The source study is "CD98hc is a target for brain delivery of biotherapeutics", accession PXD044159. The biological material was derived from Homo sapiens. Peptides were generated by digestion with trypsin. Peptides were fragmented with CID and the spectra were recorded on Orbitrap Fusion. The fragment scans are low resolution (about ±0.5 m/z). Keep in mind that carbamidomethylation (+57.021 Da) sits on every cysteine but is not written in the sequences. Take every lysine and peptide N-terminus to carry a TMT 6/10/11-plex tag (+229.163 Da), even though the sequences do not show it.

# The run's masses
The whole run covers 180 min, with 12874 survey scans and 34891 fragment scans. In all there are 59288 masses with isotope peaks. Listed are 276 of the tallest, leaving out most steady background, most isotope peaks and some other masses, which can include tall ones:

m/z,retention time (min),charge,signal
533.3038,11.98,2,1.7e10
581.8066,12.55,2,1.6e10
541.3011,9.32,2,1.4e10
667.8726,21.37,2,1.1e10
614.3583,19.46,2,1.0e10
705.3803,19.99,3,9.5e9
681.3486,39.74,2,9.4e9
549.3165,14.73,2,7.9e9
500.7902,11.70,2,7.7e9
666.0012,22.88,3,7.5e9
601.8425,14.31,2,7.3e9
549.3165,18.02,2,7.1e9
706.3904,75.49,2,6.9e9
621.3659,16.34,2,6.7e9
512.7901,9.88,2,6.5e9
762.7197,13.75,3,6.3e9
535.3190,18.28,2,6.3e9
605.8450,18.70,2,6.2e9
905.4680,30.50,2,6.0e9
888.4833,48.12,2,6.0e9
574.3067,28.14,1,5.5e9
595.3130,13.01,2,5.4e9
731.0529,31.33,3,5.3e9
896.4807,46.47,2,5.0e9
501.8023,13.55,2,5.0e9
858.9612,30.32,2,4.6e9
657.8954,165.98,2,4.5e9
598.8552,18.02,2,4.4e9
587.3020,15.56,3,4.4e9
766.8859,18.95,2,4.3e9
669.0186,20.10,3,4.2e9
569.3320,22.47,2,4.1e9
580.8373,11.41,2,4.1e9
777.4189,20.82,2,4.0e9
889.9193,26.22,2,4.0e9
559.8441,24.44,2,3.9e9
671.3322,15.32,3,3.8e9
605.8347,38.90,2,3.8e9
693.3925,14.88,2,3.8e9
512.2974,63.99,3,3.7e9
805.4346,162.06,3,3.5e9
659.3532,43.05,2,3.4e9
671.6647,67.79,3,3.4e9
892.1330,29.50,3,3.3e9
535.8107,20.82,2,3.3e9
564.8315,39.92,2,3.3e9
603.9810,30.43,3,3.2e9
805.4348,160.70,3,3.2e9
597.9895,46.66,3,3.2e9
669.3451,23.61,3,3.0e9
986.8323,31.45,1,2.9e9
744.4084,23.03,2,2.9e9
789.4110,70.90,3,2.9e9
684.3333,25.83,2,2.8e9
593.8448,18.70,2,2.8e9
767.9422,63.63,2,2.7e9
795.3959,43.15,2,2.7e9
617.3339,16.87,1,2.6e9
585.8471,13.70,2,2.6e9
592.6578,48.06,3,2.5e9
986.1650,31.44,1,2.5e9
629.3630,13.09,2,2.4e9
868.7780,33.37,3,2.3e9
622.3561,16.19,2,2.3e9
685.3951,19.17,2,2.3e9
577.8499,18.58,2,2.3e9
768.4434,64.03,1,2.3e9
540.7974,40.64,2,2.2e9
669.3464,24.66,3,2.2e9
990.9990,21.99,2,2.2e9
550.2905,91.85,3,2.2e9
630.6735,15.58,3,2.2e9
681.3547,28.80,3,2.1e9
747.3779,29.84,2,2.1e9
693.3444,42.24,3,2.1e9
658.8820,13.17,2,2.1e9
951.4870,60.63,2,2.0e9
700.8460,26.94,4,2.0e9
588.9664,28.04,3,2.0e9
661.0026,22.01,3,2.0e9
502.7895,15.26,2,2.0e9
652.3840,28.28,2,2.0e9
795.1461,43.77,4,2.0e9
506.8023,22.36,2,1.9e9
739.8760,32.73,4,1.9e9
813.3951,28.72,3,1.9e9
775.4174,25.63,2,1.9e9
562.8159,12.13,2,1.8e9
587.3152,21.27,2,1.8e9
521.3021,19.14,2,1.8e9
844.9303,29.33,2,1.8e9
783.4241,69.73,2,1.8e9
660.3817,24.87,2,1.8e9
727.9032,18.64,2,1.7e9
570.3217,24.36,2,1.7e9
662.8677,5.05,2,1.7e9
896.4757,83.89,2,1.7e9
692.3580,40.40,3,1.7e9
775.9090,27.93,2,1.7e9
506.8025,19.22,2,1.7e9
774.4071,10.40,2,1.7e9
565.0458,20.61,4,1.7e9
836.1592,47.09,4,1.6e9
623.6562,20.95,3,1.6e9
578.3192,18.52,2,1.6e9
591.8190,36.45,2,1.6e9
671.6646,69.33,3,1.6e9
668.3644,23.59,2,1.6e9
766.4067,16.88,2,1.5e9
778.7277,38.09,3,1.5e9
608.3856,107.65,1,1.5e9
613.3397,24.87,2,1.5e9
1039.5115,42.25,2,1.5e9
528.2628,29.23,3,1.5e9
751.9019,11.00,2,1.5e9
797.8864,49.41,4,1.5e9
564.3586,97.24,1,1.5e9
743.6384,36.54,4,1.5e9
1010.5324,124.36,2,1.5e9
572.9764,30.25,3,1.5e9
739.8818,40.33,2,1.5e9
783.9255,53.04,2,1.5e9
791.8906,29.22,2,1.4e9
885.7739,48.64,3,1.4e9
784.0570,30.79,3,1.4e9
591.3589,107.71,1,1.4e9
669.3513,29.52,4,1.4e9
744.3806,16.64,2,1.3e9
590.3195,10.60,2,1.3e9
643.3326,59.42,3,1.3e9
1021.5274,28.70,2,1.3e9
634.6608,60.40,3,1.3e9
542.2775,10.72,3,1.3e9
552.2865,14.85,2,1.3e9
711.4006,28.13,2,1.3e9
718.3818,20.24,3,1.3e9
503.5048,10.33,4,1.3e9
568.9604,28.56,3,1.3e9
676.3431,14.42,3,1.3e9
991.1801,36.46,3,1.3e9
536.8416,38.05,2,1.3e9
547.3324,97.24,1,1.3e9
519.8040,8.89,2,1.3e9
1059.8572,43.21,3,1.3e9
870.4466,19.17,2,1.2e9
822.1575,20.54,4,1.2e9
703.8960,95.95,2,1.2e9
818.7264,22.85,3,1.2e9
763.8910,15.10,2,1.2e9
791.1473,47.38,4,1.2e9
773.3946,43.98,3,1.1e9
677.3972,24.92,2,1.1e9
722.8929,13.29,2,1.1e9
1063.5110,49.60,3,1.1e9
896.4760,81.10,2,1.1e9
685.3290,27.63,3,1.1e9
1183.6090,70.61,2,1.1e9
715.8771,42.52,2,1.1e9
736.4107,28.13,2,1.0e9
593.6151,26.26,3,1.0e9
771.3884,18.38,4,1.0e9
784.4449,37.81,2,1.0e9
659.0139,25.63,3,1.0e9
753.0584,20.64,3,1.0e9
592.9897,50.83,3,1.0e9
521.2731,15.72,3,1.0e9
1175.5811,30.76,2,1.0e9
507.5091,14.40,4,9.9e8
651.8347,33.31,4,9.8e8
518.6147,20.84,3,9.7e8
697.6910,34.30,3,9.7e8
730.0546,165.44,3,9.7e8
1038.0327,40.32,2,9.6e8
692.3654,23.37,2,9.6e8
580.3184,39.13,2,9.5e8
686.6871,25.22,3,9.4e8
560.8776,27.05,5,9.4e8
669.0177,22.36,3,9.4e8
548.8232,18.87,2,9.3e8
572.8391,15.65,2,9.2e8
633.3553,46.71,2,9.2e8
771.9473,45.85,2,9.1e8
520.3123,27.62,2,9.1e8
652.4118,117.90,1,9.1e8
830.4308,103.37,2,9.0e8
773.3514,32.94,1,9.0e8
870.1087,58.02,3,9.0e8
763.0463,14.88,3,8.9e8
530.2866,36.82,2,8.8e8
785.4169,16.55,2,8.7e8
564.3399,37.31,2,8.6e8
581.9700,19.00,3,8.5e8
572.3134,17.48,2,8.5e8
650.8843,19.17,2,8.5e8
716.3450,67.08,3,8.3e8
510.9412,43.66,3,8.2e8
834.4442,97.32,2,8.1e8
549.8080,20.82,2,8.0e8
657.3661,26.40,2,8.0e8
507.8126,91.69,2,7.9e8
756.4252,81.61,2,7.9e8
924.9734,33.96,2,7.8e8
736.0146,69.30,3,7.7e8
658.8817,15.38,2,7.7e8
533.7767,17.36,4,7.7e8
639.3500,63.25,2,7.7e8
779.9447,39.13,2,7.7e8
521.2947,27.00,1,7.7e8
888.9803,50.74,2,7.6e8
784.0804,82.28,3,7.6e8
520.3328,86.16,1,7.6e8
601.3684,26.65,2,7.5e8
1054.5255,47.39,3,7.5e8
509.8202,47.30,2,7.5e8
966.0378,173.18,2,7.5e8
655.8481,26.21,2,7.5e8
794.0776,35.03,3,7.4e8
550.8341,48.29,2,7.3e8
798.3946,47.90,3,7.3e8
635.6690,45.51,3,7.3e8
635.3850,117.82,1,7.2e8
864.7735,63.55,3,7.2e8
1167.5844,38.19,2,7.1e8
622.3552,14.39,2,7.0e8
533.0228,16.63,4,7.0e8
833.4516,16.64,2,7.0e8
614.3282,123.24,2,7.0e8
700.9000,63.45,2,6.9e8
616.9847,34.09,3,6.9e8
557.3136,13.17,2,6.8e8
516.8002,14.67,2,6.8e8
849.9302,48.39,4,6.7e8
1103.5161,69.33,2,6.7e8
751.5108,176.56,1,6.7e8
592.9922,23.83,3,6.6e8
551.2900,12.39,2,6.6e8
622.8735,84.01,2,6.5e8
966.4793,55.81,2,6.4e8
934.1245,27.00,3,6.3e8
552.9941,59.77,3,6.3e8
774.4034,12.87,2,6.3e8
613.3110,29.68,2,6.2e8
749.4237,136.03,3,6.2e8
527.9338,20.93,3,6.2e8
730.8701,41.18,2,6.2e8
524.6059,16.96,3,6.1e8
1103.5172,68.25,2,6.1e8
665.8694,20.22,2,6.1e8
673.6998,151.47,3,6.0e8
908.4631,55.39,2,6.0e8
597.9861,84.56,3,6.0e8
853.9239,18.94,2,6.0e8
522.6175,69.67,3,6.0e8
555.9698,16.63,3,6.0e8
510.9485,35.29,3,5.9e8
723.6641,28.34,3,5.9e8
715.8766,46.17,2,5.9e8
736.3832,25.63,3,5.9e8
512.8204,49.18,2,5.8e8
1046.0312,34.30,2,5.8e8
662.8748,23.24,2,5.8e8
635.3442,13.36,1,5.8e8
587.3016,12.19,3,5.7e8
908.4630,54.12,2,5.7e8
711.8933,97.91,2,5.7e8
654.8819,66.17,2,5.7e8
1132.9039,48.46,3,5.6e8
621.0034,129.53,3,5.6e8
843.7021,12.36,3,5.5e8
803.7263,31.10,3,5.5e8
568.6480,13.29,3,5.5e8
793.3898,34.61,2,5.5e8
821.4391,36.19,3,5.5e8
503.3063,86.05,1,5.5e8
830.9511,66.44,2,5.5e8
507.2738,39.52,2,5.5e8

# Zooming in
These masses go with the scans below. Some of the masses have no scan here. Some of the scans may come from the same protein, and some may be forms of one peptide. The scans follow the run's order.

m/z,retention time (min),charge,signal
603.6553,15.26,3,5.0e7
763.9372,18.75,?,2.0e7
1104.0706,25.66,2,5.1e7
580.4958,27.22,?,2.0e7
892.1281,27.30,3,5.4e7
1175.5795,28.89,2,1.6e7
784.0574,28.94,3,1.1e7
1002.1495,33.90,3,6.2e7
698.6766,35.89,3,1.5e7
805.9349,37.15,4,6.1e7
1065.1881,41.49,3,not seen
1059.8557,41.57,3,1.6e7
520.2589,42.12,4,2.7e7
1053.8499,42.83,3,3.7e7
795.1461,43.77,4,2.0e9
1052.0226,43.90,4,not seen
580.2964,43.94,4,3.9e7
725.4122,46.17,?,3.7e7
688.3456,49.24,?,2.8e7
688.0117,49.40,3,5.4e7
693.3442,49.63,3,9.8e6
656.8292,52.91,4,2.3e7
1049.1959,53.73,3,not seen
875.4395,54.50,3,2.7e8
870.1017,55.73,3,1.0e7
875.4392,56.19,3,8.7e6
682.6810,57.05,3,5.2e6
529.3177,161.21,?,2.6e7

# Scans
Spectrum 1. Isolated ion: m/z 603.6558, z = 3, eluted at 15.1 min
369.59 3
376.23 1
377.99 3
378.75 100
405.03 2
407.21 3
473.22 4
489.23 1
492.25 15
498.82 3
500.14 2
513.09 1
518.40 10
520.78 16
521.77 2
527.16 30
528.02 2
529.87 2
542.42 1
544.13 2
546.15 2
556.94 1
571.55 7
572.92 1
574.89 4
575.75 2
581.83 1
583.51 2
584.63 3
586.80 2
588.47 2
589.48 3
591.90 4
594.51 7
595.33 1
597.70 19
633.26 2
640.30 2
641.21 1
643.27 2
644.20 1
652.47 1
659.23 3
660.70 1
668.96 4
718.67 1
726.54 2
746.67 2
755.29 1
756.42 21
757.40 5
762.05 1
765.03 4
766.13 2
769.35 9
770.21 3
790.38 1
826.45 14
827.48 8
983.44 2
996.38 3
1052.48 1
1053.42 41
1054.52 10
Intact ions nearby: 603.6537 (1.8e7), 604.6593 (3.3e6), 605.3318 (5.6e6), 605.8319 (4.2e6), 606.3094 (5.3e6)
Identified fragments: 659.23 -> y4 | 756.42 -> y5 +P | 378.75 -> y5++ | 407.21 -> y6++ +G | 492.25 -> y8++ +P(ox)G | 520.78 -> y9++ +G | 633.26 -> y11++ +PQ | 769.35 -> b6 | 826.45 -> b7 +G | 996.38 -> b9 +P(ox)G | 498.82 -> b9++ | 1053.42 -> b10 +G | 527.16 -> b10++ | 518.40 -> b10-H2O++ | 597.70 -> precursor-H2O+++ | 757.40 -> y5 M+1 | 770.21 -> b6 M+1 | 827.48 -> b7 M+1 | 1054.52 -> b10 M+1
First choice: GP(ox)SGPQGP(ox)GGPP(ox)GP(ox)K
ID confidence: 30%
Other contenders: GP(ox)SGPQGP(ox)GGP(ox)P(ox)GPK (prob. 25%); GPSGP(ox)QGP(ox)GGP(ox)P(ox)GPK (prob. 5%); GPSGP(ox)QGP(ox)GGPP(ox)GP(ox)K (prob. 5%); none of these (prob. 35%)
The site of the modification is ambiguous.

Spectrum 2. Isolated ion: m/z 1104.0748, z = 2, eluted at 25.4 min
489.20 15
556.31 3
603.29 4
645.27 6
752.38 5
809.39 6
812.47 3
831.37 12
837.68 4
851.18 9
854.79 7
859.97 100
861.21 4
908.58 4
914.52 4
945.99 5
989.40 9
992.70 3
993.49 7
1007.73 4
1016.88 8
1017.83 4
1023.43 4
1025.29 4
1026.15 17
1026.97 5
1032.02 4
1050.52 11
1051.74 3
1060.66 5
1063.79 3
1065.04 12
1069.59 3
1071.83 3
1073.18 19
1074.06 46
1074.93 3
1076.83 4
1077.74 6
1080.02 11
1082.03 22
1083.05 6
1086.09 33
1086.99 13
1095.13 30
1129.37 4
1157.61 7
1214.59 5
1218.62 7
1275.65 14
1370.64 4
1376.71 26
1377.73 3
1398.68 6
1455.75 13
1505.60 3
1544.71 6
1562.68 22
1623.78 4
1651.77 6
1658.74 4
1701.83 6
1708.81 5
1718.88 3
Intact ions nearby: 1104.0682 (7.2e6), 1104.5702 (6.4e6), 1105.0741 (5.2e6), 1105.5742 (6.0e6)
Identified fragments: 556.31 -> y6 | 752.38 -> y8 +PV | 809.39 -> y9 +G | 993.49 -> y11 +P(ox)A | 1050.52 -> y12 +G | 1218.62 -> y14 +PA | 1275.65 -> y15 +G | 1376.71 -> y16 +T | 1562.68 -> y18 +GE | 1718.88 -> y19 +R | 859.97 -> y19++ | 945.99 -> y21++ +GD | 489.20 -> b3 +SGD | 645.27 -> b4 +R | 831.37 -> b6 +GE | 989.40 -> b8 +TG | 1157.61 -> b10 +PA | 1214.59 -> b11 +G | 1398.68 -> b13 +P(ox)A | 1455.75 -> b14 +G | 1651.77 -> b16 +PV | 1708.81 -> b17 +G | 1016.88 -> b21++ | 1544.71 -> y18-H2O | 1701.83 -> y19-NH3 | 851.18 -> y19-H2O++ | 914.52 -> b7-H2O | 1069.59 -> b9-NH3 | 1370.64 -> a13 | 1623.78 -> a16 | 1095.13 -> precursor-H2O++ | 1377.73 -> y16 M+1
First choice: SGDRGETGPAGP(ox)AGPVGPVGAR
ID confidence: 75%
Other contenders: none of these (prob. 25%)

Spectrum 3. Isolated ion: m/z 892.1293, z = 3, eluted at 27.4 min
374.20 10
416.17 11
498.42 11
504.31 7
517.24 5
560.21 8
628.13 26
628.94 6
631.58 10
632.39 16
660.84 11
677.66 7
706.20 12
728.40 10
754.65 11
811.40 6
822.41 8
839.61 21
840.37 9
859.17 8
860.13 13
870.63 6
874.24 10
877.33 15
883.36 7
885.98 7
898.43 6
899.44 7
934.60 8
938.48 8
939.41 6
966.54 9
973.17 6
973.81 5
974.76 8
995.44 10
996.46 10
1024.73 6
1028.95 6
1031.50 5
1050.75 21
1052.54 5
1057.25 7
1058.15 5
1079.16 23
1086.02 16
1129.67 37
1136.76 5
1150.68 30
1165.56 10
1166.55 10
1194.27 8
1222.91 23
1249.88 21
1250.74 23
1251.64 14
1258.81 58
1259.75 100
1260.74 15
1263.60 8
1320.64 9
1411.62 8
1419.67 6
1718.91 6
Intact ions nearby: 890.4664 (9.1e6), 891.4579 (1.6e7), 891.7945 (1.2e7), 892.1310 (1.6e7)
Identified fragments: 1129.67 -> y22++ | 416.17 -> b2 +GE | 517.24 -> b3 +T | 628.13 -> b11++ | 677.66 -> b12++ +V | 706.20 -> b13++ +G | 754.65 -> b14++ +P | 811.40 -> b15++ +P(ox) | 839.61 -> b16++ +G | 973.17 -> b19++ +PP(ox)G | 1057.25 -> b21++ +PA | 1086.02 -> b22++ +G | 883.36 -> y7-NH3
First choice: GETGPAGRP(ox)GEVGPP(ox)GPP(ox)GPAGEK
ID confidence: 50%
Other contenders: GETGPAGRP(ox)GEVGPPGPP(ox)GP(ox)AGEK (prob. 15%); none of these (prob. 35%)
The site of the modification is ambiguous.

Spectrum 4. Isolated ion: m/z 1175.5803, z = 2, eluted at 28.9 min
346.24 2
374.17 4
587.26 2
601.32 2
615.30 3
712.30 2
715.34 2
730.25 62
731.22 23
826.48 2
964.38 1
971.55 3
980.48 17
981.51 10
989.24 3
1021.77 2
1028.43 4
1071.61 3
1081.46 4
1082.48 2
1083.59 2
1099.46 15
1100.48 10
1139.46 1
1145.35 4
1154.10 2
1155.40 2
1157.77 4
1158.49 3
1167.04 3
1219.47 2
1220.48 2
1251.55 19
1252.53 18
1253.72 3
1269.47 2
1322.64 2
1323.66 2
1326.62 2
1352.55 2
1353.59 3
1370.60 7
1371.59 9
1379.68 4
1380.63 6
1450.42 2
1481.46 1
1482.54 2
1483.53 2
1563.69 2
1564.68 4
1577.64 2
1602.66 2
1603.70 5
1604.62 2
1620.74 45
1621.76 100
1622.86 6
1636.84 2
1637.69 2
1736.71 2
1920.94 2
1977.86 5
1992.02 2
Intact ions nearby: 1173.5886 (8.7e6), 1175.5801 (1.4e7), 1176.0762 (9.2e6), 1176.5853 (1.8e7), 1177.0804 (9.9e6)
Identified fragments: 601.32 -> y6 | 826.48 -> y8 +PQ | 980.48 -> y10 +PG | 1251.55 -> y13 +P(ox)GT | 1322.64 -> y14 +A | 1379.68 -> y15 +G | 1620.74 -> y18 +GP(ox)A | 374.17 -> b2 +GS | 615.30 -> b5 +P(ox)GA | 730.25 -> b6 +D | 971.55 -> b9 +GP(ox)A | 1028.43 -> b10 +G | 1099.46 -> b11 +A | 1269.47 -> b13 +P(ox)G | 1370.60 -> b14 +T | 1621.76 -> b17 +PGP | 1602.66 -> y18-H2O | 1352.55 -> b14-H2O | 1353.59 -> b14-NH3 | 1071.61 -> a11 | 731.22 -> b6 M+1 | 981.51 -> y10 M+1 | 1100.48 -> b11 M+1 | 1252.53 -> y13 M+1 | 1622.86 -> b17 M+1
First choice: GSP(ox)GADGP(ox)AGAP(ox)GTPGPQGIAGQR
ID confidence: 70%
Other contenders: none of these (prob. 30%)

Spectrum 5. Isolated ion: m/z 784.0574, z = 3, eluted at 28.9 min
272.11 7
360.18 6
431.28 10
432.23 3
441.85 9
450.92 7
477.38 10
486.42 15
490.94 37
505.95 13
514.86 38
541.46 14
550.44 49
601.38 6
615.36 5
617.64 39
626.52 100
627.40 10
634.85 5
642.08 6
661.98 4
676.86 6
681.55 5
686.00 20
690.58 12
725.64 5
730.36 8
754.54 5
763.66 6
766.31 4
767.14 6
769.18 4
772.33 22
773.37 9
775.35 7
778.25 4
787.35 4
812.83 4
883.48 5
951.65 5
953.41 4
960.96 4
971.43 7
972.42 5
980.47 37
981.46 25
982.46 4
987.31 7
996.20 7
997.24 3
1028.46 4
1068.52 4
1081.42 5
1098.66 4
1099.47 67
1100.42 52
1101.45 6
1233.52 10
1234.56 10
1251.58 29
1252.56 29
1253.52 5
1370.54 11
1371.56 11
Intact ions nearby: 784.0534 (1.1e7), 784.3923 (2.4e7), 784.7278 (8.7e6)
Identified fragments: 360.18 -> y3 +GQR | 431.28 -> y4 +A | 601.38 -> y6 +GI | 883.48 -> y9 +GPQ | 980.47 -> y10 +P | 490.94 -> y10++ | 541.46 -> y11++ +T | 1251.58 -> y13 +P(ox)G | 626.52 -> y13++ | 661.98 -> y14++ +A | 690.58 -> y15++ +G | 615.36 -> b5 | 730.36 -> b6 +D | 787.35 -> b7 +G | 971.43 -> b9 +P(ox)A | 486.42 -> b9++ | 1028.46 -> b10 +G | 514.86 -> b10++ | 1099.47 -> b11 +A | 550.44 -> b11++ | 1370.54 -> b14 +P(ox)GT | 686.00 -> b14++ | 953.41 -> b9-H2O | 676.86 -> b14-H2O++ | 432.23 -> y4 M+1 | 972.42 -> b9 M+1 | 981.46 -> y10 M+1 | 1100.42 -> b11 M+1 | 1371.56 -> b14 M+1
First choice: GSP(ox)GADGP(ox)AGAP(ox)GTPGPQGIAGQR
ID confidence: 70%
Other contenders: none of these (prob. 30%)

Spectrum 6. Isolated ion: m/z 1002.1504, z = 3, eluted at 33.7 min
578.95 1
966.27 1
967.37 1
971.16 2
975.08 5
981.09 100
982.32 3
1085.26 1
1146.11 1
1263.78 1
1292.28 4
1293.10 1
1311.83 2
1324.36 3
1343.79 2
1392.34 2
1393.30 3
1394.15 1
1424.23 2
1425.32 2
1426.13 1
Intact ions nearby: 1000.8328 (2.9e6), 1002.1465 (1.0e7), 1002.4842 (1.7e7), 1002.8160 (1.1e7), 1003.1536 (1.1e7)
Identified fragments: nothing assigned
First choice: unidentified

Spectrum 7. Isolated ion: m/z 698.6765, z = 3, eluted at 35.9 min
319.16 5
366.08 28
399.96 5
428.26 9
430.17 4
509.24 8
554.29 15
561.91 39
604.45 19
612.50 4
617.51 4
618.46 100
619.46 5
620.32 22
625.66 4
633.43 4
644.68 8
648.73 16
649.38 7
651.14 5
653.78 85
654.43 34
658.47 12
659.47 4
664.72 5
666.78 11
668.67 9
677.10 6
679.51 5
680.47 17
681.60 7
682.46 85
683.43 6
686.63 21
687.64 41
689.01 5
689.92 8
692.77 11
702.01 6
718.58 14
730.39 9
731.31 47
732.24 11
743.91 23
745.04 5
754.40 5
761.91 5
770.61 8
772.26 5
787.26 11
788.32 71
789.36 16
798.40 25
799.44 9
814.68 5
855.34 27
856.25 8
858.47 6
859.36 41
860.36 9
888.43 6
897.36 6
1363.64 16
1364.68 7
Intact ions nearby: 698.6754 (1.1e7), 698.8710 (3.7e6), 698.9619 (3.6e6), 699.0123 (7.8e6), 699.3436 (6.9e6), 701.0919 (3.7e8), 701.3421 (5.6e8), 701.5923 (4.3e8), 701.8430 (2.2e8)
Identified fragments: 319.16 -> y3 +SGR | 731.31 -> y7 | 788.32 -> y8 +G | 859.36 -> y9 +A | 620.32 -> y13++ | 648.73 -> y14++ +G | 554.29 -> b4 | 798.40 -> b6 +PM(ox) | 855.34 -> b7 +G | 428.26 -> b7++ | 561.91 -> b10++ +PP(ox)G | 618.46 -> b11++ +L | 653.78 -> b12++ +A | 1363.64 -> b13 +G | 682.46 -> b13++ | 888.43 -> b17++ | 761.91 -> y16-H2O++ | 366.08 -> y7++ or b2-H2O | 692.77 -> precursor-H2O+++ | 732.24 -> y7 M+1 | 789.36 -> y8 M+1 | 856.25 -> b7 M+1 | 860.36 -> y9 M+1 | 1364.68 -> b13 M+1
First choice: GPP(ox)GPM(ox)GPP(ox)GLAGP(ox)P(ox)GESGR
ID confidence: 45%
Other contenders: GPP(ox)GP(ox)MGPP(ox)GLAGP(ox)P(ox)GESGR (prob. 20%); none of these (prob. 35%)
The site of the modification is ambiguous.

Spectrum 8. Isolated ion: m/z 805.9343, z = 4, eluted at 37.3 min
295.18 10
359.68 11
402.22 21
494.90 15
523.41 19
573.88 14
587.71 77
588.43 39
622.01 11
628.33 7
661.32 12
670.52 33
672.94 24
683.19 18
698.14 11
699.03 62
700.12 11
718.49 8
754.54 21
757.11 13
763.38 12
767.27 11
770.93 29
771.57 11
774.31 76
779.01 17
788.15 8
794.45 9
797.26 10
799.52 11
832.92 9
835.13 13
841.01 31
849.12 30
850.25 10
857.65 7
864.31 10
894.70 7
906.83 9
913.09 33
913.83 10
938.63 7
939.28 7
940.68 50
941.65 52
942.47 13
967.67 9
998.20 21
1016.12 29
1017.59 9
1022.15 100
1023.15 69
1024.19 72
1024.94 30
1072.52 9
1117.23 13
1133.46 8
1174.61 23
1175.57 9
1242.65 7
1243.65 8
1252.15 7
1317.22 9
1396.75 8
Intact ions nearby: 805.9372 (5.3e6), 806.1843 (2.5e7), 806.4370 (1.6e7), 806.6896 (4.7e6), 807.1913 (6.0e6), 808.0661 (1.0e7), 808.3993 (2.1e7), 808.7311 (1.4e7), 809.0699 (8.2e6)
Identified fragments: 295.18 -> y3++ +GKR | 718.49 -> y4 +E | 359.68 -> y4++ | 1072.52 -> y8 | 1242.65 -> y10 +P(ox)G | 622.01 -> y10++ | 670.52 -> y11++ +P | 1396.75 -> y12 +G | 699.03 -> y12++ | 763.38 -> y13++ +Q | 841.01 -> y15++ +GV | 939.28 -> y17++ +PV | 967.67 -> y18++ +G | 1024.19 -> y19++ +P(ox) | 683.19 -> y19+++ | 1117.23 -> y21++ +GE | 864.31 -> y22+++ +K | 940.68 -> y25+++ +TGA | 402.22 -> b2 +GD | 494.90 -> b6++ | 523.41 -> b7++ +G | 1174.61 -> b8 +E | 587.71 -> b8++ | 672.94 -> b10++ +P(ox)G | 770.93 -> b12++ +PV | 799.52 -> b13++ +G | 849.12 -> b14++ +V | 913.09 -> b15++ +Q | 941.65 -> b16++ +G | 1252.15 -> b23++ | 1017.59 -> a7 | 1175.57 -> b8 M+1
First choice: GDTGAKGEP(ox)GPVGVQGPP(ox)GPAGEEGKR
ID confidence: 70%
Other contenders: none of these (prob. 30%)

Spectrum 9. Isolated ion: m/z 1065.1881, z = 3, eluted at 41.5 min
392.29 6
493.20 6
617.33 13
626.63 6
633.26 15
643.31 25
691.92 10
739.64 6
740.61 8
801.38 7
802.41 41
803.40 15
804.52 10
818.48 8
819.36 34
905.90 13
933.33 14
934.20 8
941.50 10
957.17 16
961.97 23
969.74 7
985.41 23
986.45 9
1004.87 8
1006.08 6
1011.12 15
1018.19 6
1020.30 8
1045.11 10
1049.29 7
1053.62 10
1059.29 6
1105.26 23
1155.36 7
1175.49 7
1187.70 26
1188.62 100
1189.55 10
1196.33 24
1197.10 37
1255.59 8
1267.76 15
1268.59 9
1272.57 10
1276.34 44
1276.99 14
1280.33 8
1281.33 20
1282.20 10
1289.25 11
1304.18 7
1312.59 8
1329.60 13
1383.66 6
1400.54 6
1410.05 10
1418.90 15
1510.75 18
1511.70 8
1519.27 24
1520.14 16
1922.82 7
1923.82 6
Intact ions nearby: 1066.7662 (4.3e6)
Identified fragments: 617.33 -> y4 | 802.41 -> y6 +GQ | 1255.59 -> y11 | 1312.59 -> y12 +G | 1383.66 -> y13 +A | 1020.30 -> y20++ | 1105.26 -> y22++ +P(ox)G | 1276.34 -> y25++ +RGE | 1418.90 -> y28++ +P(ox)GD | 643.31 -> b5 | 985.41 -> b8 +RGE | 493.20 -> b8++ | 1155.36 -> b10 +P(ox)G | 626.63 -> b11++ +P | 941.50 -> b18++ | 1196.33 -> b24++ | 1289.25 -> b26++ +GQ | 1011.12 -> y20-H2O++ | 1187.70 -> b24-H2O++ | 1280.33 -> b26-H2O++ | 1400.54 -> b29-H2O++ | 905.90 -> b17++ or y18-H2O++ | 1059.29 -> precursor-H2O+++ | 803.40 -> y6 M+1 | 986.45 -> b8 M+1
First choice: GAP(ox)GDRGEP(ox)GPP(ox)GP(ox)AGFAGPP(ox)GADGQP(ox)GAK
ID confidence: 25%
Other contenders: GAP(ox)GDRGEP(ox)GP(ox)P(ox)GPAGFAGPP(ox)GADGQP(ox)GAK (prob. 10%); none of these (prob. 65%)
The site of the modification is ambiguous.

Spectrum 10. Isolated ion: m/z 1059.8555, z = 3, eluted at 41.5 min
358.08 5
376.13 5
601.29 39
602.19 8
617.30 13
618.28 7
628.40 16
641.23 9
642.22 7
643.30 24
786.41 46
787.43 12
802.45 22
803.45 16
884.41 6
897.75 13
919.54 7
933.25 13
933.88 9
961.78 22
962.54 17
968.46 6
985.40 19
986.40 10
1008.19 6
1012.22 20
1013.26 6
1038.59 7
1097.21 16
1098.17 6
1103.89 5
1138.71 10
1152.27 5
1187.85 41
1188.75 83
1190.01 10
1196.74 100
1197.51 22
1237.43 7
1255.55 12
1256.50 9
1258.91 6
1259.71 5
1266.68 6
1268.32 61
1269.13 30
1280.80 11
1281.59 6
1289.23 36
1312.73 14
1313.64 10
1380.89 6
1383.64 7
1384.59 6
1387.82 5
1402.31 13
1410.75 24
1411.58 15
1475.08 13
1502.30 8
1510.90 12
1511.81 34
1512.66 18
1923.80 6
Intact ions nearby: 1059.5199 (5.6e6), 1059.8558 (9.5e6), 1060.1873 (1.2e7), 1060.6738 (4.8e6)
Identified fragments: 376.13 -> y1 +K | 601.29 -> y4 +PGA | 786.41 -> y6 +GQ | 1255.55 -> y11 | 628.40 -> y11++ | 1312.73 -> y12 +G | 1383.64 -> y13 +A | 1012.22 -> y20++ | 1097.21 -> y22++ +P(ox)G | 1190.01 -> y24++ +GE | 1268.32 -> y25++ +R | 1410.75 -> y28++ +P(ox)GD | 643.30 -> b5 | 985.40 -> b8 +RGE | 933.25 -> b18++ | 961.78 -> b19++ +G | 1196.74 -> b24++ | 1289.23 -> b26++ +GQ | 884.41 -> y7-NH3 | 968.46 -> b8-NH3 | 1187.85 -> b24-H2O++ or b24-NH3++ | 602.19 -> y4 M+1 | 787.43 -> y6 M+1 | 986.40 -> b8 M+1 | 1256.50 -> y11 M+1 | 1313.64 -> y12 M+1 | 1384.59 -> y13 M+1
First choice: GAP(ox)GDRGEP(ox)GPP(ox)GPAGFAGP(ox)P(ox)GADGQPGAK
ID confidence: 55%
Other contenders: GAP(ox)GDRGEP(ox)GPP(ox)GPAGFAGPP(ox)GADGQP(ox)GAK (prob. 5%); none of these (prob. 40%)
The site of the modification is ambiguous.

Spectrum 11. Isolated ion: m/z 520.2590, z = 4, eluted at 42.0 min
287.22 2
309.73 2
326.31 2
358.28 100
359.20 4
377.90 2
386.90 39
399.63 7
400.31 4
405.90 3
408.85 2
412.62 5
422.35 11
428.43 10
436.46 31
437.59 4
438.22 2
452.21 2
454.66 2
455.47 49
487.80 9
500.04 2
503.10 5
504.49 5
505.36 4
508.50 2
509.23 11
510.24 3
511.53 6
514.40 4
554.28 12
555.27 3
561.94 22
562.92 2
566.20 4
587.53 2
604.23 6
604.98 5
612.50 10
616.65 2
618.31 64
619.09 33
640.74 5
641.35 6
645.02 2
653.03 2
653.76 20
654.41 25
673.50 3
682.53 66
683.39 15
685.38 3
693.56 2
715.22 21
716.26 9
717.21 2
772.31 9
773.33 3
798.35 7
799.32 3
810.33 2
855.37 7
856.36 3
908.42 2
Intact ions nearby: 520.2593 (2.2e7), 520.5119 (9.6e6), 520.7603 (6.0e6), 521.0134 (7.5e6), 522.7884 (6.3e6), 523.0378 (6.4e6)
Identified fragments: 715.22 -> y7 | 358.28 -> y7++ | 772.31 -> y8 +G | 386.90 -> y8++ | 422.35 -> y9++ +A | 612.50 -> y13++ | 640.74 -> y14++ +G | 287.22 -> b1 +G | 554.28 -> b4 +PP(ox)G | 798.35 -> b6 +PM(ox) | 855.37 -> b7 +G | 428.43 -> b7++ | 561.94 -> b10++ +PP(ox)G | 653.76 -> b12++ +LA | 682.53 -> b13++ +G | 618.31 -> y6 or b11++ | 555.27 -> b4 M+1 | 716.26 -> y7 M+1 | 773.33 -> y8 M+1 | 799.32 -> b6 M+1 | 856.36 -> b7 M+1
First choice: GPP(ox)GPM(ox)GPP(ox)GLAGPP(ox)GESGR
ID confidence: 45%
Other contenders: GPP(ox)GP(ox)MGPP(ox)GLAGPP(ox)GESGR (prob. 10%); GP(ox)PGPM(ox)GPP(ox)GLAGPP(ox)GESGR (prob. 10%); none of these (prob. 35%)
The site of the modification is ambiguous.

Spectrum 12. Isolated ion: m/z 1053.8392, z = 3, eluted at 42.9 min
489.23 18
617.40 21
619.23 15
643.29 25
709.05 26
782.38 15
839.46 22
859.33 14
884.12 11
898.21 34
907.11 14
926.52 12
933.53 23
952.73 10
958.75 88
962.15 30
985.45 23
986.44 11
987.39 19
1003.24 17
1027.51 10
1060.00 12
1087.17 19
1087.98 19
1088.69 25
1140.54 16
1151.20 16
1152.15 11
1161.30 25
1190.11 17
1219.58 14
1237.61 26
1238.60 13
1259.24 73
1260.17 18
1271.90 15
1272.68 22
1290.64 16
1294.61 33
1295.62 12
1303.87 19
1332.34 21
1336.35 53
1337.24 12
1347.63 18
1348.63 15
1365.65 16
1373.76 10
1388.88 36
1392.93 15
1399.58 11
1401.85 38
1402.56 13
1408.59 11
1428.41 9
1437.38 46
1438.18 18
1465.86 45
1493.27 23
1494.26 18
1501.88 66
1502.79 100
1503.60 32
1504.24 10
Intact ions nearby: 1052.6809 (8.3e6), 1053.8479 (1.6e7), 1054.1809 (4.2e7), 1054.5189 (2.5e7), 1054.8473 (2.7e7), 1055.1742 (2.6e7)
Identified fragments: 489.23 -> y5 | 859.33 -> y9 | 987.39 -> y11 +GA | 709.05 -> y15++ | 1027.51 -> y22++ | 1161.30 -> y25++ +PP(ox)G | 1303.87 -> y28++ +PMG | 1332.34 -> y29++ +G | 1388.88 -> y30++ +P(ox) | 1437.38 -> y31++ +P | 958.75 -> y31+++ | 782.38 -> b6 | 839.46 -> b7 +G | 1219.58 -> b11 | 1290.64 -> b12 +A | 1347.63 -> b13 +G | 1087.17 -> b21++ | 1151.20 -> b23++ +GA | 1271.90 -> b26++ +P(ox)GA | 1336.35 -> b27++ +E | 1408.59 -> b29++ +GS | 1493.27 -> b31++ +P(ox)G | 907.11 -> y19++ or b18-H2O++ | 1272.68 -> y13 or b12-H2O | 1348.63 -> b13 M+1
First choice: GPP(ox)GPMGPP(ox)GLAGPP(ox)GESGREGAP(ox)GAEGSP(ox)GR
ID confidence: 65%
Other contenders: GPP(ox)GPMGP(ox)PGLAGPP(ox)GESGREGAP(ox)GAEGSP(ox)GR (prob. 10%); none of these (prob. 25%)
The site of the modification is ambiguous.

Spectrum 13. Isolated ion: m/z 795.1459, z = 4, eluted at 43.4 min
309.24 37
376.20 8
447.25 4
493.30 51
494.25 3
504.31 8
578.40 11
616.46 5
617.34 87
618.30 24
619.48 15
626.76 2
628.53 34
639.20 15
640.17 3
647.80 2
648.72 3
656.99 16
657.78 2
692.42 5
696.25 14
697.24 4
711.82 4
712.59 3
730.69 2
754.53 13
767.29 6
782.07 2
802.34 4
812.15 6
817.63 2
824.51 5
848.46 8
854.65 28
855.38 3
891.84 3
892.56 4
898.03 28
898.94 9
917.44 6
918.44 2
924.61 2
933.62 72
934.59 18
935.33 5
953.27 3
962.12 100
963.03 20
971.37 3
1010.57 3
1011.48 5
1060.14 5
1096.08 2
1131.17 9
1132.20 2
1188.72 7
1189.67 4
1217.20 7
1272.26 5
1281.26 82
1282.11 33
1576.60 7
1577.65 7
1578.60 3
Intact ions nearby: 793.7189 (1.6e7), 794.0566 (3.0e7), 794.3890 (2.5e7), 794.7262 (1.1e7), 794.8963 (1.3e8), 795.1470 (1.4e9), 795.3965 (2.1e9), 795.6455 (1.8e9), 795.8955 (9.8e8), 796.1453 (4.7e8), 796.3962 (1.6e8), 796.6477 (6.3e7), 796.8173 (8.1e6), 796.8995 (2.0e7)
Identified fragments: 376.20 -> y1 +K | 447.25 -> y2 +A | 504.31 -> y3 +G | 617.34 -> y4 +P(ox) | 309.24 -> y4++ | 802.34 -> y6 +GQ | 917.44 -> y7 +D | 628.53 -> y11++ | 656.99 -> y12++ +G | 692.42 -> y13++ +A | 493.30 -> b8++ | 578.40 -> b10++ +P(ox)G | 626.76 -> b11++ +P | 711.82 -> b13++ +P(ox)G | 824.51 -> b16++ +PAG | 933.62 -> b18++ +FA | 962.12 -> b19++ +G | 1010.57 -> b20++ +P | 1131.17 -> b23++ +P(ox)GA | 1188.72 -> b24++ +D | 1217.20 -> b25++ +G | 1281.26 -> b26++ +Q | 971.37 -> y8-NH3 | 898.03 -> b17++ or y18-H2O++ | 618.30 -> y4 M+1 | 918.44 -> y7 M+1
First choice: GAP(ox)GDRGEP(ox)GPP(ox)GPAGFAGPP(ox)GADGQP(ox)GAK
ID confidence: 70%
Other contenders: none of these (prob. 30%)

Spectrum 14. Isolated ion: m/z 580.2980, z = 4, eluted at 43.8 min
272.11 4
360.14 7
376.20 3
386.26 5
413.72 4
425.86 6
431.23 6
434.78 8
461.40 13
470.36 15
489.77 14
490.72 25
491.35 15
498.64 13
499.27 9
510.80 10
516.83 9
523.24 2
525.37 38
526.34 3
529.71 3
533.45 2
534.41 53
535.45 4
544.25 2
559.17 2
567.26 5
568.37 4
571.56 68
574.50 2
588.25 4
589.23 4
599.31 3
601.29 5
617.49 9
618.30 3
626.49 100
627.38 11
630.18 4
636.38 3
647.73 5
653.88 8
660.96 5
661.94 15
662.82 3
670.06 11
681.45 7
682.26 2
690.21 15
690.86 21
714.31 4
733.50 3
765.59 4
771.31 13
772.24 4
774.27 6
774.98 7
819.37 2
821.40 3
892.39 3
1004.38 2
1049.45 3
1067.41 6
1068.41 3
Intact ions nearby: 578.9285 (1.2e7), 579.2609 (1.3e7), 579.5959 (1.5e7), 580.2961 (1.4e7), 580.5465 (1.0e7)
Identified fragments: 360.14 -> y3 +GQR | 431.23 -> y4 +A | 544.25 -> y5 +I | 601.29 -> y6 +G | 490.72 -> y10++ | 626.49 -> y13++ +P(ox)GT | 661.94 -> y14++ +A | 690.21 -> y15++ +G | 599.31 -> b5 | 714.31 -> b6 +D | 771.31 -> b7 +G | 434.78 -> b8++ +P | 470.36 -> b9++ +A | 1067.41 -> b11 +GA | 534.41 -> b11++ | 670.06 -> b14++ +P(ox)GT | 617.49 -> y13-H2O++ | 772.24 -> b7 M+1 | 1068.41 -> b11 M+1
First choice: GSPGADGPAGAP(ox)GTPGPQGIAGQR
ID confidence: 70%
Other contenders: none of these (prob. 30%)

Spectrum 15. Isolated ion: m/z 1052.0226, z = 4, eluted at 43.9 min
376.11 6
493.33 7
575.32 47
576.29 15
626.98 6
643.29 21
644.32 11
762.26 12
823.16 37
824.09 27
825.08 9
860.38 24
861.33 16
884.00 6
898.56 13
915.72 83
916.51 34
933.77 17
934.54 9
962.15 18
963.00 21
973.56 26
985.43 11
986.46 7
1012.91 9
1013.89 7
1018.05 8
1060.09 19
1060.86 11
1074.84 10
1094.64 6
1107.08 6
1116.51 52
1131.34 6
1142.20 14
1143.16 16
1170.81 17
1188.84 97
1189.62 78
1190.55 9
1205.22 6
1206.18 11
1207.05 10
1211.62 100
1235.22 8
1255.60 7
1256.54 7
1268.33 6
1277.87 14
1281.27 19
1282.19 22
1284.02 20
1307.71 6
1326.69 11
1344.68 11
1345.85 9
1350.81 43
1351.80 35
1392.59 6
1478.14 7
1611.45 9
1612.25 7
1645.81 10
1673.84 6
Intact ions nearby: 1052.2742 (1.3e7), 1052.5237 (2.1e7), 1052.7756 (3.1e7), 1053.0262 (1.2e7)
Identified fragments: 376.11 -> y1 +K | 575.32 -> y4 +AGA | 860.38 -> y7 +P(ox)GD | 823.16 -> y13++ | 915.72 -> y15++ +GQ | 1142.20 -> y20++ | 1170.81 -> y21++ +G | 1206.18 -> y22++ +A | 643.29 -> b5 | 985.43 -> b8 +RGE | 493.33 -> b8++ | 626.98 -> b11++ +P(ox)GP | 933.77 -> b18++ | 962.15 -> b19++ +G | 1131.34 -> b23++ | 1188.84 -> b24++ +D | 1281.27 -> b26++ +GQ | 576.29 -> y4 M+1 | 644.32 -> b5 M+1 | 861.33 -> y7 M+1 | 986.46 -> b8 M+1
First choice: GAP(ox)GDRGEP(ox)GPP(ox)GPAGFAGPP(ox)GADGQP(ox)GAKGEP(ox)GDAGAK
ID confidence: 30%
Other contenders: none of these (prob. 70%)

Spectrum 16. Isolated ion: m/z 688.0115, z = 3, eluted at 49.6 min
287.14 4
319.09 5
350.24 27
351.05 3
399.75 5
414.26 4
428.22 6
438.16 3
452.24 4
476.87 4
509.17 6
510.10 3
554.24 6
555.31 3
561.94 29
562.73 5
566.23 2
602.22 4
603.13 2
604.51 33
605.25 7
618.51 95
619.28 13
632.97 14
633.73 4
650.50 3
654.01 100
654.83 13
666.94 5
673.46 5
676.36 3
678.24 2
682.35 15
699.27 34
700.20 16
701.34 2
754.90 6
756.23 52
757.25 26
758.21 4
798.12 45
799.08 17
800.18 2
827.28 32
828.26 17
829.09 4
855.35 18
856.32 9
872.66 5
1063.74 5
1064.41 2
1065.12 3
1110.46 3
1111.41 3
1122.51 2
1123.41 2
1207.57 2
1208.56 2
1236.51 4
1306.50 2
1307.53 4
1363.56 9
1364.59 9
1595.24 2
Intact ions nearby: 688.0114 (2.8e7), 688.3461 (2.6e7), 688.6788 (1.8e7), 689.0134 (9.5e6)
Identified fragments: 319.09 -> y3 +SGR | 602.22 -> y6 +PGE | 699.27 -> y7 +P | 350.24 -> y7++ | 756.23 -> y8 +G | 827.28 -> y9 +A | 414.26 -> y9++ | 1110.46 -> y12 +P(ox)GL | 1207.57 -> y13 +P | 604.51 -> y13++ | 632.97 -> y14++ +G | 754.90 -> y16++ +P(ox)M | 287.14 -> b1 +G | 554.24 -> b4 +PP(ox)G | 855.35 -> b7 +P(ox)MG | 1122.51 -> b10 +PP(ox)G | 561.94 -> b10++ | 618.51 -> b11++ +L | 1306.50 -> b12 +A | 654.01 -> b12++ | 1363.56 -> b13 +G | 700.20 -> y7 M+1 | 757.25 -> y8 M+1 | 828.26 -> y9 M+1 | 856.32 -> b7 M+1 | 1208.56 -> y13 M+1 | 1364.59 -> b13 M+1
First choice: GPP(ox)GP(ox)MGPP(ox)GLAGPPGESGR
ID confidence: 50%
Other contenders: GPP(ox)GPM(ox)GPP(ox)GLAGPPGESGR (prob. 20%); none of these (prob. 30%)
The site of the modification is ambiguous.

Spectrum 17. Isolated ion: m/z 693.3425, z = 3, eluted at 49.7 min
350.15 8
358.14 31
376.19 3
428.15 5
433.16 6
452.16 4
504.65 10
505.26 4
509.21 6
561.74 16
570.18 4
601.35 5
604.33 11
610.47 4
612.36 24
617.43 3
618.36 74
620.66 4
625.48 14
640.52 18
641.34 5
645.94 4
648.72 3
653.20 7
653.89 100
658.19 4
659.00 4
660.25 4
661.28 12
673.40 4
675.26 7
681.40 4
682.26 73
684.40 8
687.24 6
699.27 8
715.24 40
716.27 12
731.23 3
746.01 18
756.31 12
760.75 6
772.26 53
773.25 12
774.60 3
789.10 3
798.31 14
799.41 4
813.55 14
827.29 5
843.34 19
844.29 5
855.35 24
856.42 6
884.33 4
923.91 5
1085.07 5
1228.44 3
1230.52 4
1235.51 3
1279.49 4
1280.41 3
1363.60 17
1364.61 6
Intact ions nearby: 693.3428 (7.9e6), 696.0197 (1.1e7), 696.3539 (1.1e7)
Identified fragments: 505.26 -> y5 | 715.24 -> y7 +PP(ox) | 358.14 -> y7++ | 772.26 -> y8 +G | 843.34 -> y9 +A | 612.36 -> y13++ | 640.52 -> y14++ +G | 570.18 -> b4 | 798.31 -> b6 +PM | 855.35 -> b7 +G | 561.74 -> b10++ +PP(ox)G | 1235.51 -> b11 +L | 618.36 -> b11++ | 653.89 -> b12++ +A | 1363.60 -> b13 +G | 682.26 -> b13++ | 923.91 -> b18++ | 746.01 -> y16-H2O++ | 673.40 -> b13-H2O++ | 716.27 -> y7 M+1 | 773.25 -> y8 M+1 | 799.41 -> b6 M+1 | 844.29 -> y9 M+1 | 856.42 -> b7 M+1 | 1364.61 -> b13 M+1
First choice: GP(ox)P(ox)GPMGPP(ox)GLAGPP(ox)GESGR
ID confidence: 20%
Other contenders: GPP(ox)GPM(ox)GPP(ox)GLAGPP(ox)GESGR (prob. 5%); GPP(ox)GP(ox)MGPP(ox)GLAGPP(ox)GESGR (prob. 5%); none of these (prob. 70%)
The site of the modification is ambiguous.

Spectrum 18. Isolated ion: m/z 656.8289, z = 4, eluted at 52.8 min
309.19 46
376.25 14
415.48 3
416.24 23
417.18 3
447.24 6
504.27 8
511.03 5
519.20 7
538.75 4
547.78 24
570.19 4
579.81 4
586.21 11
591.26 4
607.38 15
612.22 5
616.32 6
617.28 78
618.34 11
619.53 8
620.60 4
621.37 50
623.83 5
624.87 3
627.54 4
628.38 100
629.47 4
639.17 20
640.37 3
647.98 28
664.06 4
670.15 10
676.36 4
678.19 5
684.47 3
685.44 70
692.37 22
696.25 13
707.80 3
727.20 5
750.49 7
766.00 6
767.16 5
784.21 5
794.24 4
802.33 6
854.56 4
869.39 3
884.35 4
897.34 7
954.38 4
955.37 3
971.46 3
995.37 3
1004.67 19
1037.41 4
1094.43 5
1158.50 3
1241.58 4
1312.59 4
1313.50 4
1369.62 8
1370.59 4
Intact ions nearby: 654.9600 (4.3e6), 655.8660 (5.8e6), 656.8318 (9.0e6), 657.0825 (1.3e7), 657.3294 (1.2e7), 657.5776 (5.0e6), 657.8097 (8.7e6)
Identified fragments: 376.25 -> y1 +K | 447.24 -> y2 +A | 504.27 -> y3 +G | 617.28 -> y4 +P(ox) | 309.19 -> y4++ | 802.33 -> y6 +GQ | 1158.50 -> y10 | 579.81 -> y10++ | 628.38 -> y11++ +P | 692.37 -> y13++ +AG | 766.00 -> y14++ +F | 416.24 -> b2 +GE | 586.21 -> b4 +P(ox)G | 869.39 -> b7 +P(ox)P(ox)G | 1037.41 -> b9 +PA | 1094.43 -> b10 +G | 547.78 -> b10++ | 1241.58 -> b11 +F | 621.37 -> b11++ | 1369.62 -> b13 +AG | 685.44 -> b13++ | 854.56 -> b17++ | 1004.67 -> b20++ +DGQ | 971.46 -> y8-NH3 | 995.37 -> b20-H2O++ | 647.98 -> b12-H2O++ or y12-H2O++ | 417.18 -> b2 M+1 | 618.34 -> y4 M+1 | 1370.59 -> b13 M+1
First choice: GEP(ox)GP(ox)P(ox)GPAGFAGPP(ox)GADGQP(ox)GAK
ID confidence: 55%
Other contenders: GEP(ox)GPP(ox)GP(ox)AGFAGPP(ox)GADGQP(ox)GAK (prob. 15%); none of these (prob. 30%)
The site of the modification is ambiguous.

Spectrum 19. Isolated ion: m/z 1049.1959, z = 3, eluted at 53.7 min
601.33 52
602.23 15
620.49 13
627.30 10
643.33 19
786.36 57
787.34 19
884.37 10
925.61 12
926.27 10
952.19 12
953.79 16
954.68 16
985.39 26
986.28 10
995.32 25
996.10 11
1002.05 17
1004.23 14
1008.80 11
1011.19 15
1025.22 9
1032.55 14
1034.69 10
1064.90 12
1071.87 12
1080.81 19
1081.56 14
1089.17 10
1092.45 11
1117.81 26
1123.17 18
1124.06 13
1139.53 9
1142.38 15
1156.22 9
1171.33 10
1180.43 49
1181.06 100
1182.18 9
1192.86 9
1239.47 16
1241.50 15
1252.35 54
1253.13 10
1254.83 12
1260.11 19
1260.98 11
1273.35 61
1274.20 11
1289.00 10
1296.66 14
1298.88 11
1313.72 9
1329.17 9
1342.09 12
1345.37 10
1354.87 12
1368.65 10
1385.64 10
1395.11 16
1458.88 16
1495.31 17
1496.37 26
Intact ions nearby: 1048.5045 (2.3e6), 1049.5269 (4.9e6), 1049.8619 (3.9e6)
Identified fragments: 601.33 -> y4 | 786.36 -> y6 +GQ | 1142.38 -> y10 | 1239.47 -> y11 +P | 620.49 -> y11++ | 1296.66 -> y12 +G | 1004.23 -> y20++ | 1032.55 -> y21++ +G | 1089.17 -> y22++ +P(ox) | 1260.11 -> y25++ +RGE | 627.30 -> b5 | 1139.53 -> b10 | 925.61 -> b18++ | 1123.17 -> b23++ | 1181.06 -> b24++ +D | 1273.35 -> b26++ +GQ | 884.37 -> y7-NH3 | 953.79 -> b19++ or y29+++ | 1385.64 -> b29++ or y28-H2O++ | 602.23 -> y4 M+1 | 787.34 -> y6 M+1
First choice: GAPGDRGEP(ox)GPP(ox)GPAGFAGPP(ox)GADGQPGAK
ID confidence: 15%
Other contenders: GAP(ox)GDRGEPGPP(ox)GPAGFAGPP(ox)GADGQPGAK (prob. 10%); GAP(ox)GDRGEP(ox)GPPGPAGFAGPP(ox)GADGQPGAK (prob. 5%); none of these (prob. 70%)
The site of the modification is ambiguous.

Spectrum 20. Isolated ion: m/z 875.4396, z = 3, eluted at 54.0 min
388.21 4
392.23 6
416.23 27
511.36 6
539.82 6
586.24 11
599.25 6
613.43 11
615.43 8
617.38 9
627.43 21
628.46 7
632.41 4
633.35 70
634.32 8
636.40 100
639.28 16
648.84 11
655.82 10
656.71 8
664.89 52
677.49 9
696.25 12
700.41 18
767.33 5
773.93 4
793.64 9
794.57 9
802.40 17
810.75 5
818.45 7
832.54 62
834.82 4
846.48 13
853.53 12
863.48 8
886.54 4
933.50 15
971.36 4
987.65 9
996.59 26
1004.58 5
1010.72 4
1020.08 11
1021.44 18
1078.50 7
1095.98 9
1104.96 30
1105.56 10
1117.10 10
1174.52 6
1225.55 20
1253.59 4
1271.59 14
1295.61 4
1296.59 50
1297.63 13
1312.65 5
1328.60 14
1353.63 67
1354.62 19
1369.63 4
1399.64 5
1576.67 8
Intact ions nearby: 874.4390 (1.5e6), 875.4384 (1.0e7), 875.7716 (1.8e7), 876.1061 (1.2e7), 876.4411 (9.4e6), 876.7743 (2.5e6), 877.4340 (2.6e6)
Identified fragments: 617.38 -> y4 | 802.40 -> y6 +GQ | 1271.59 -> y11 | 636.40 -> y11++ | 1328.60 -> y12 +G | 664.89 -> y12++ | 1399.64 -> y13 +A | 700.41 -> y13++ | 773.93 -> y14++ +F | 886.54 -> y17++ +PAG | 1020.08 -> y20++ +PP(ox)G | 1104.96 -> y22++ +P(ox)G | 416.23 -> b2 +GE | 586.24 -> b4 +P(ox)G | 853.53 -> b7 +PP(ox)G | 1021.44 -> b9 +PA | 1078.50 -> b10 +G | 1225.55 -> b11 +F | 613.43 -> b11++ | 1296.59 -> b12 +A | 648.84 -> b12++ | 1353.63 -> b13 +G | 677.49 -> b13++ | 1004.58 -> b20++ | 599.25 -> y4-H2O | 1253.59 -> y11-H2O | 655.82 -> y12-H2O++ | 1095.98 -> y22-H2O++ | 388.21 -> a2 | 1297.63 -> b12 M+1 | 1354.62 -> b13 M+1
First choice: GEP(ox)GPP(ox)GPAGFAGP(ox)P(ox)GADGQP(ox)GAK
ID confidence: 35%
Other contenders: none of these (prob. 65%)

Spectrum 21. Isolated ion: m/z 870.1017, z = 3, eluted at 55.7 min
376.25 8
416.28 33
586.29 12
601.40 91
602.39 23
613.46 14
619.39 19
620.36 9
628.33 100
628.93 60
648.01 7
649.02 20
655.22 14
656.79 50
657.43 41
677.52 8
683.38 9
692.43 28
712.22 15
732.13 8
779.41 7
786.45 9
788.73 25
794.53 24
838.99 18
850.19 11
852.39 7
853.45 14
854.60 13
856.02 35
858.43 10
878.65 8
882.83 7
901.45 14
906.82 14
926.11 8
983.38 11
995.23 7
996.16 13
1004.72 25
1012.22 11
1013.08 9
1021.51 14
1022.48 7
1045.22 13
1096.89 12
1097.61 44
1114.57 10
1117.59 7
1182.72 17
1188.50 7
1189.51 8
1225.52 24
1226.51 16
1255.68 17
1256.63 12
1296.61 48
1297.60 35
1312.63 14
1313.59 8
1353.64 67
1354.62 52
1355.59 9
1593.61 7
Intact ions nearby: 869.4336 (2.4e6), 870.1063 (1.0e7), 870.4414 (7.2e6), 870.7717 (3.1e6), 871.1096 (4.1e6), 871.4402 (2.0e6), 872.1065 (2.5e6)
Identified fragments: 376.25 -> y1 +K | 601.40 -> y4 +PGA | 786.45 -> y6 +GQ | 901.45 -> y7 +D | 1255.68 -> y11 | 628.33 -> y11++ | 1312.63 -> y12 +G | 656.79 -> y12++ | 692.43 -> y13++ +A | 794.53 -> y15++ +GF | 878.65 -> y17++ +PA | 906.82 -> y18++ +G | 1012.22 -> y20++ +PP(ox) | 1096.89 -> y22++ +P(ox)G | 416.28 -> b2 +GE | 586.29 -> b4 +P(ox)G | 683.38 -> b5 +P | 853.45 -> b7 +P(ox)G | 1021.51 -> b9 +PA | 1225.52 -> b11 +GF | 613.46 -> b11++ | 1296.61 -> b12 +A | 649.02 -> b12++ | 1353.64 -> b13 +G | 677.52 -> b13++ | 1004.72 -> b20++ | 648.01 -> y12-H2O++ | 779.41 -> b6-NH3 | 602.39 -> y4 M+1 | 1022.48 -> b9 M+1 | 1226.51 -> b11 M+1 | 1256.63 -> y11 M+1 | 1297.60 -> b12 M+1 | 1313.59 -> y12 M+1 | 1354.62 -> b13 M+1
First choice: GEP(ox)GPP(ox)GPAGFAGP(ox)P(ox)GADGQPGAK
ID confidence: 70%
Other contenders: none of these (prob. 30%)

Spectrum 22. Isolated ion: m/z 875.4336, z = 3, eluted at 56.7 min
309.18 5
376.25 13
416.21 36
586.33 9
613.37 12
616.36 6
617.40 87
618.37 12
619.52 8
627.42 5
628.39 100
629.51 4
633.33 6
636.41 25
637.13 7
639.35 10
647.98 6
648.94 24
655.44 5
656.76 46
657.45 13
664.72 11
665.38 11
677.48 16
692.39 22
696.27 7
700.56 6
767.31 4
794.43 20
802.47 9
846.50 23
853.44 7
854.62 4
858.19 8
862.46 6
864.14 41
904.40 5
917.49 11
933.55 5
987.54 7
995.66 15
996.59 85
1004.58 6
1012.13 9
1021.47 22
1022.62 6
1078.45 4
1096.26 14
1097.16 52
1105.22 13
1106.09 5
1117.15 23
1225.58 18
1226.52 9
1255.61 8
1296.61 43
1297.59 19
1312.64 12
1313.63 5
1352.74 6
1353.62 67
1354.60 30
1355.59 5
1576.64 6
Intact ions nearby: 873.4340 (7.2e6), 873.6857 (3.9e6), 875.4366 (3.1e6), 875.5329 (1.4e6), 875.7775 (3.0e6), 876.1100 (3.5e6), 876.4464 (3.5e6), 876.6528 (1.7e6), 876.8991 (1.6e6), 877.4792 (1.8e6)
Identified fragments: 376.25 -> y1 +K | 617.40 -> y4 +P(ox)GA | 309.18 -> y4++ | 802.47 -> y6 +GQ | 917.49 -> y7 +D | 636.41 -> y11++ | 664.72 -> y12++ +G | 700.56 -> y13++ +A | 1105.22 -> y22++ | 416.21 -> b2 +GE | 586.33 -> b4 +P(ox)G | 853.44 -> b7 +PP(ox)G | 1021.47 -> b9 +PA | 1078.45 -> b10 +G | 1225.58 -> b11 +F | 613.37 -> b11++ | 1296.61 -> b12 +A | 648.94 -> b12++ | 1353.62 -> b13 +G | 677.48 -> b13++ | 1004.58 -> b20++ | 995.66 -> b20-H2O++ | 618.37 -> y4 M+1 | 1022.62 -> b9 M+1 | 1226.52 -> b11 M+1 | 1297.59 -> b12 M+1 | 1354.60 -> b13 M+1
First choice: GEP(ox)GPP(ox)GPAGFAGP(ox)P(ox)GADGQP(ox)GAK
ID confidence: 70%
Other contenders: none of these (prob. 30%)

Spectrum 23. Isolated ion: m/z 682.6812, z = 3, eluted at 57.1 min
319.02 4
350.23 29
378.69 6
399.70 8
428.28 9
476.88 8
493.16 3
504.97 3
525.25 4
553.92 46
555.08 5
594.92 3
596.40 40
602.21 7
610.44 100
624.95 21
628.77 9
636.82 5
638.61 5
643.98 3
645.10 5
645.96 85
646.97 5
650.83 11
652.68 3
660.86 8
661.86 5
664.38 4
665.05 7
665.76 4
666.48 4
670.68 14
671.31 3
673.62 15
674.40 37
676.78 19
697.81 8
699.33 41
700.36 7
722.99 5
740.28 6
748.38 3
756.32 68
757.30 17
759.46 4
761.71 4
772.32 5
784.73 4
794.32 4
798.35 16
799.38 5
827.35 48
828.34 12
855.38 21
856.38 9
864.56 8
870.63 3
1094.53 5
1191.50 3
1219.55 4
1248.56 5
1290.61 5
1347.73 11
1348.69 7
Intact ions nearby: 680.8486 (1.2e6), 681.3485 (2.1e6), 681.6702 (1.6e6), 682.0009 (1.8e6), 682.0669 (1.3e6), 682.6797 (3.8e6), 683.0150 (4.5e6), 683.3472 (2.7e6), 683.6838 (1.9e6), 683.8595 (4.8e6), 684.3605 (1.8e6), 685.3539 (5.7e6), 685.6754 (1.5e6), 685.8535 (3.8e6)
Identified fragments: 602.21 -> y6 | 699.33 -> y7 +P | 350.23 -> y7++ | 756.32 -> y8 +G | 378.69 -> y8++ | 827.35 -> y9 +A | 1094.53 -> y12 +PGL | 1191.50 -> y13 +P | 596.40 -> y13++ | 1248.56 -> y14 +G | 624.95 -> y14++ | 798.35 -> b6 | 855.38 -> b7 +G | 428.28 -> b7++ | 553.92 -> b10++ +PPG | 1219.55 -> b11 +L | 610.44 -> b11++ | 1290.61 -> b12 +A | 645.96 -> b12++ | 1347.73 -> b13 +G | 674.40 -> b13++ | 722.99 -> b14++ +P | 864.56 -> b17++ +PGE | 636.82 -> b12-H2O++ | 676.78 -> precursor-H2O+++ | 700.36 -> y7 M+1 | 757.30 -> y8 M+1 | 799.38 -> b6 M+1 | 828.34 -> y9 M+1 | 856.38 -> b7 M+1 | 1348.69 -> b13 M+1
First choice: GPP(ox)GPM(ox)GPPGLAGPPGESGR
ID confidence: 30%
Other contenders: GP(ox)P(ox)GPMGPPGLAGPPGESGR (prob. 25%); GPP(ox)GP(ox)MGPPGLAGPPGESGR (prob. 15%); none of these (prob. 30%)
The site of the modification is ambiguous.

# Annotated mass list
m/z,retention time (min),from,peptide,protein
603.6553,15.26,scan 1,GP(ox)SGPQGP(ox)GGPP(ox)GP(ox)K (only a guess),"COL1A1, if the peptide is right"
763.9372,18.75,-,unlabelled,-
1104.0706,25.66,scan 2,SGDRGETGPAGP(ox)AGPVGPVGAR (uncertain),"COL1A1, if the peptide is right"
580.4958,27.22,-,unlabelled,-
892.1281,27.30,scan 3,GETGPAGRP(ox)GEVGPP(ox)GPP(ox)GPAGEK (only a guess),"COL1A1, if the peptide is right"
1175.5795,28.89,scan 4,GSP(ox)GADGP(ox)AGAP(ox)GTPGPQGIAGQR (uncertain),"COL1A1, if the peptide is right"
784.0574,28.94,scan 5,GSP(ox)GADGP(ox)AGAP(ox)GTPGPQGIAGQR (uncertain),"COL1A1, if the peptide is right"
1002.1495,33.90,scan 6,unlabelled,-
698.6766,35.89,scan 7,GPP(ox)GPM(ox)GPP(ox)GLAGP(ox)P(ox)GESGR (only a guess),"COL1A1, if the peptide is right"
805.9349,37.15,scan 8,GDTGAKGEP(ox)GPVGVQGPP(ox)GPAGEEGKR (uncertain),"COL1A1, if the peptide is right"
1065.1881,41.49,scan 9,GAP(ox)GDRGEP(ox)GPP(ox)GP(ox)AGFAGPP(ox)GADGQP(ox)GAK (only a guess),"COL1A1, if the peptide is right"
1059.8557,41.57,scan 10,GAP(ox)GDRGEP(ox)GPP(ox)GPAGFAGP(ox)P(ox)GADGQPGAK (uncertain),"COL1A1, if the peptide is right"
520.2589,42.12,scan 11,GPP(ox)GPM(ox)GPP(ox)GLAGPP(ox)GESGR (only a guess),"COL1A1, if the peptide is right"
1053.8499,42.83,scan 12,GPP(ox)GPMGPP(ox)GLAGPP(ox)GESGREGAP(ox)GAEGSP(ox)GR (uncertain),"COL1A1, if the peptide is right"
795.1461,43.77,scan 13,GAP(ox)GDRGEP(ox)GPP(ox)GPAGFAGPP(ox)GADGQP(ox)GAK (uncertain),"COL1A1, if the peptide is right"
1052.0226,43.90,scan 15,GAP(ox)GDRGEP(ox)GPP(ox)GPAGFAGPP(ox)GADGQP(ox)GAKGEP(ox)GDAGAK (only a guess),"COL1A1, if the peptide is right"
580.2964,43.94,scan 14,GSPGADGPAGAP(ox)GTPGPQGIAGQR (uncertain),"COL1A1, if the peptide is right"
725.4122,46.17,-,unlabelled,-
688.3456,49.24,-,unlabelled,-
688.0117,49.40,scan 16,GPP(ox)GP(ox)MGPP(ox)GLAGPPGESGR (uncertain),"COL1A1, if the peptide is right"
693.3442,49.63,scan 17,GP(ox)P(ox)GPMGPP(ox)GLAGPP(ox)GESGR (only a guess),"COL1A1, if the peptide is right"
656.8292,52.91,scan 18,GEP(ox)GP(ox)P(ox)GPAGFAGPP(ox)GADGQP(ox)GAK (uncertain),"COL1A1, if the peptide is right"
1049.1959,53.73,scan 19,GAPGDRGEP(ox)GPP(ox)GPAGFAGPP(ox)GADGQPGAK (only a guess),"COL1A1, if the peptide is right"
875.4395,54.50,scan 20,GEP(ox)GPP(ox)GPAGFAGP(ox)P(ox)GADGQP(ox)GAK (only a guess),"COL1A1, if the peptide is right"
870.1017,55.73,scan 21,GEP(ox)GPP(ox)GPAGFAGP(ox)P(ox)GADGQPGAK (uncertain),"COL1A1, if the peptide is right"
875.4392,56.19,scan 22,GEP(ox)GPP(ox)GPAGFAGP(ox)P(ox)GADGQP(ox)GAK (uncertain),"COL1A1, if the peptide is right"
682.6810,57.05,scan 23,GPP(ox)GPM(ox)GPPGLAGPPGESGR (only a guess),"COL1A1, if the peptide is right"
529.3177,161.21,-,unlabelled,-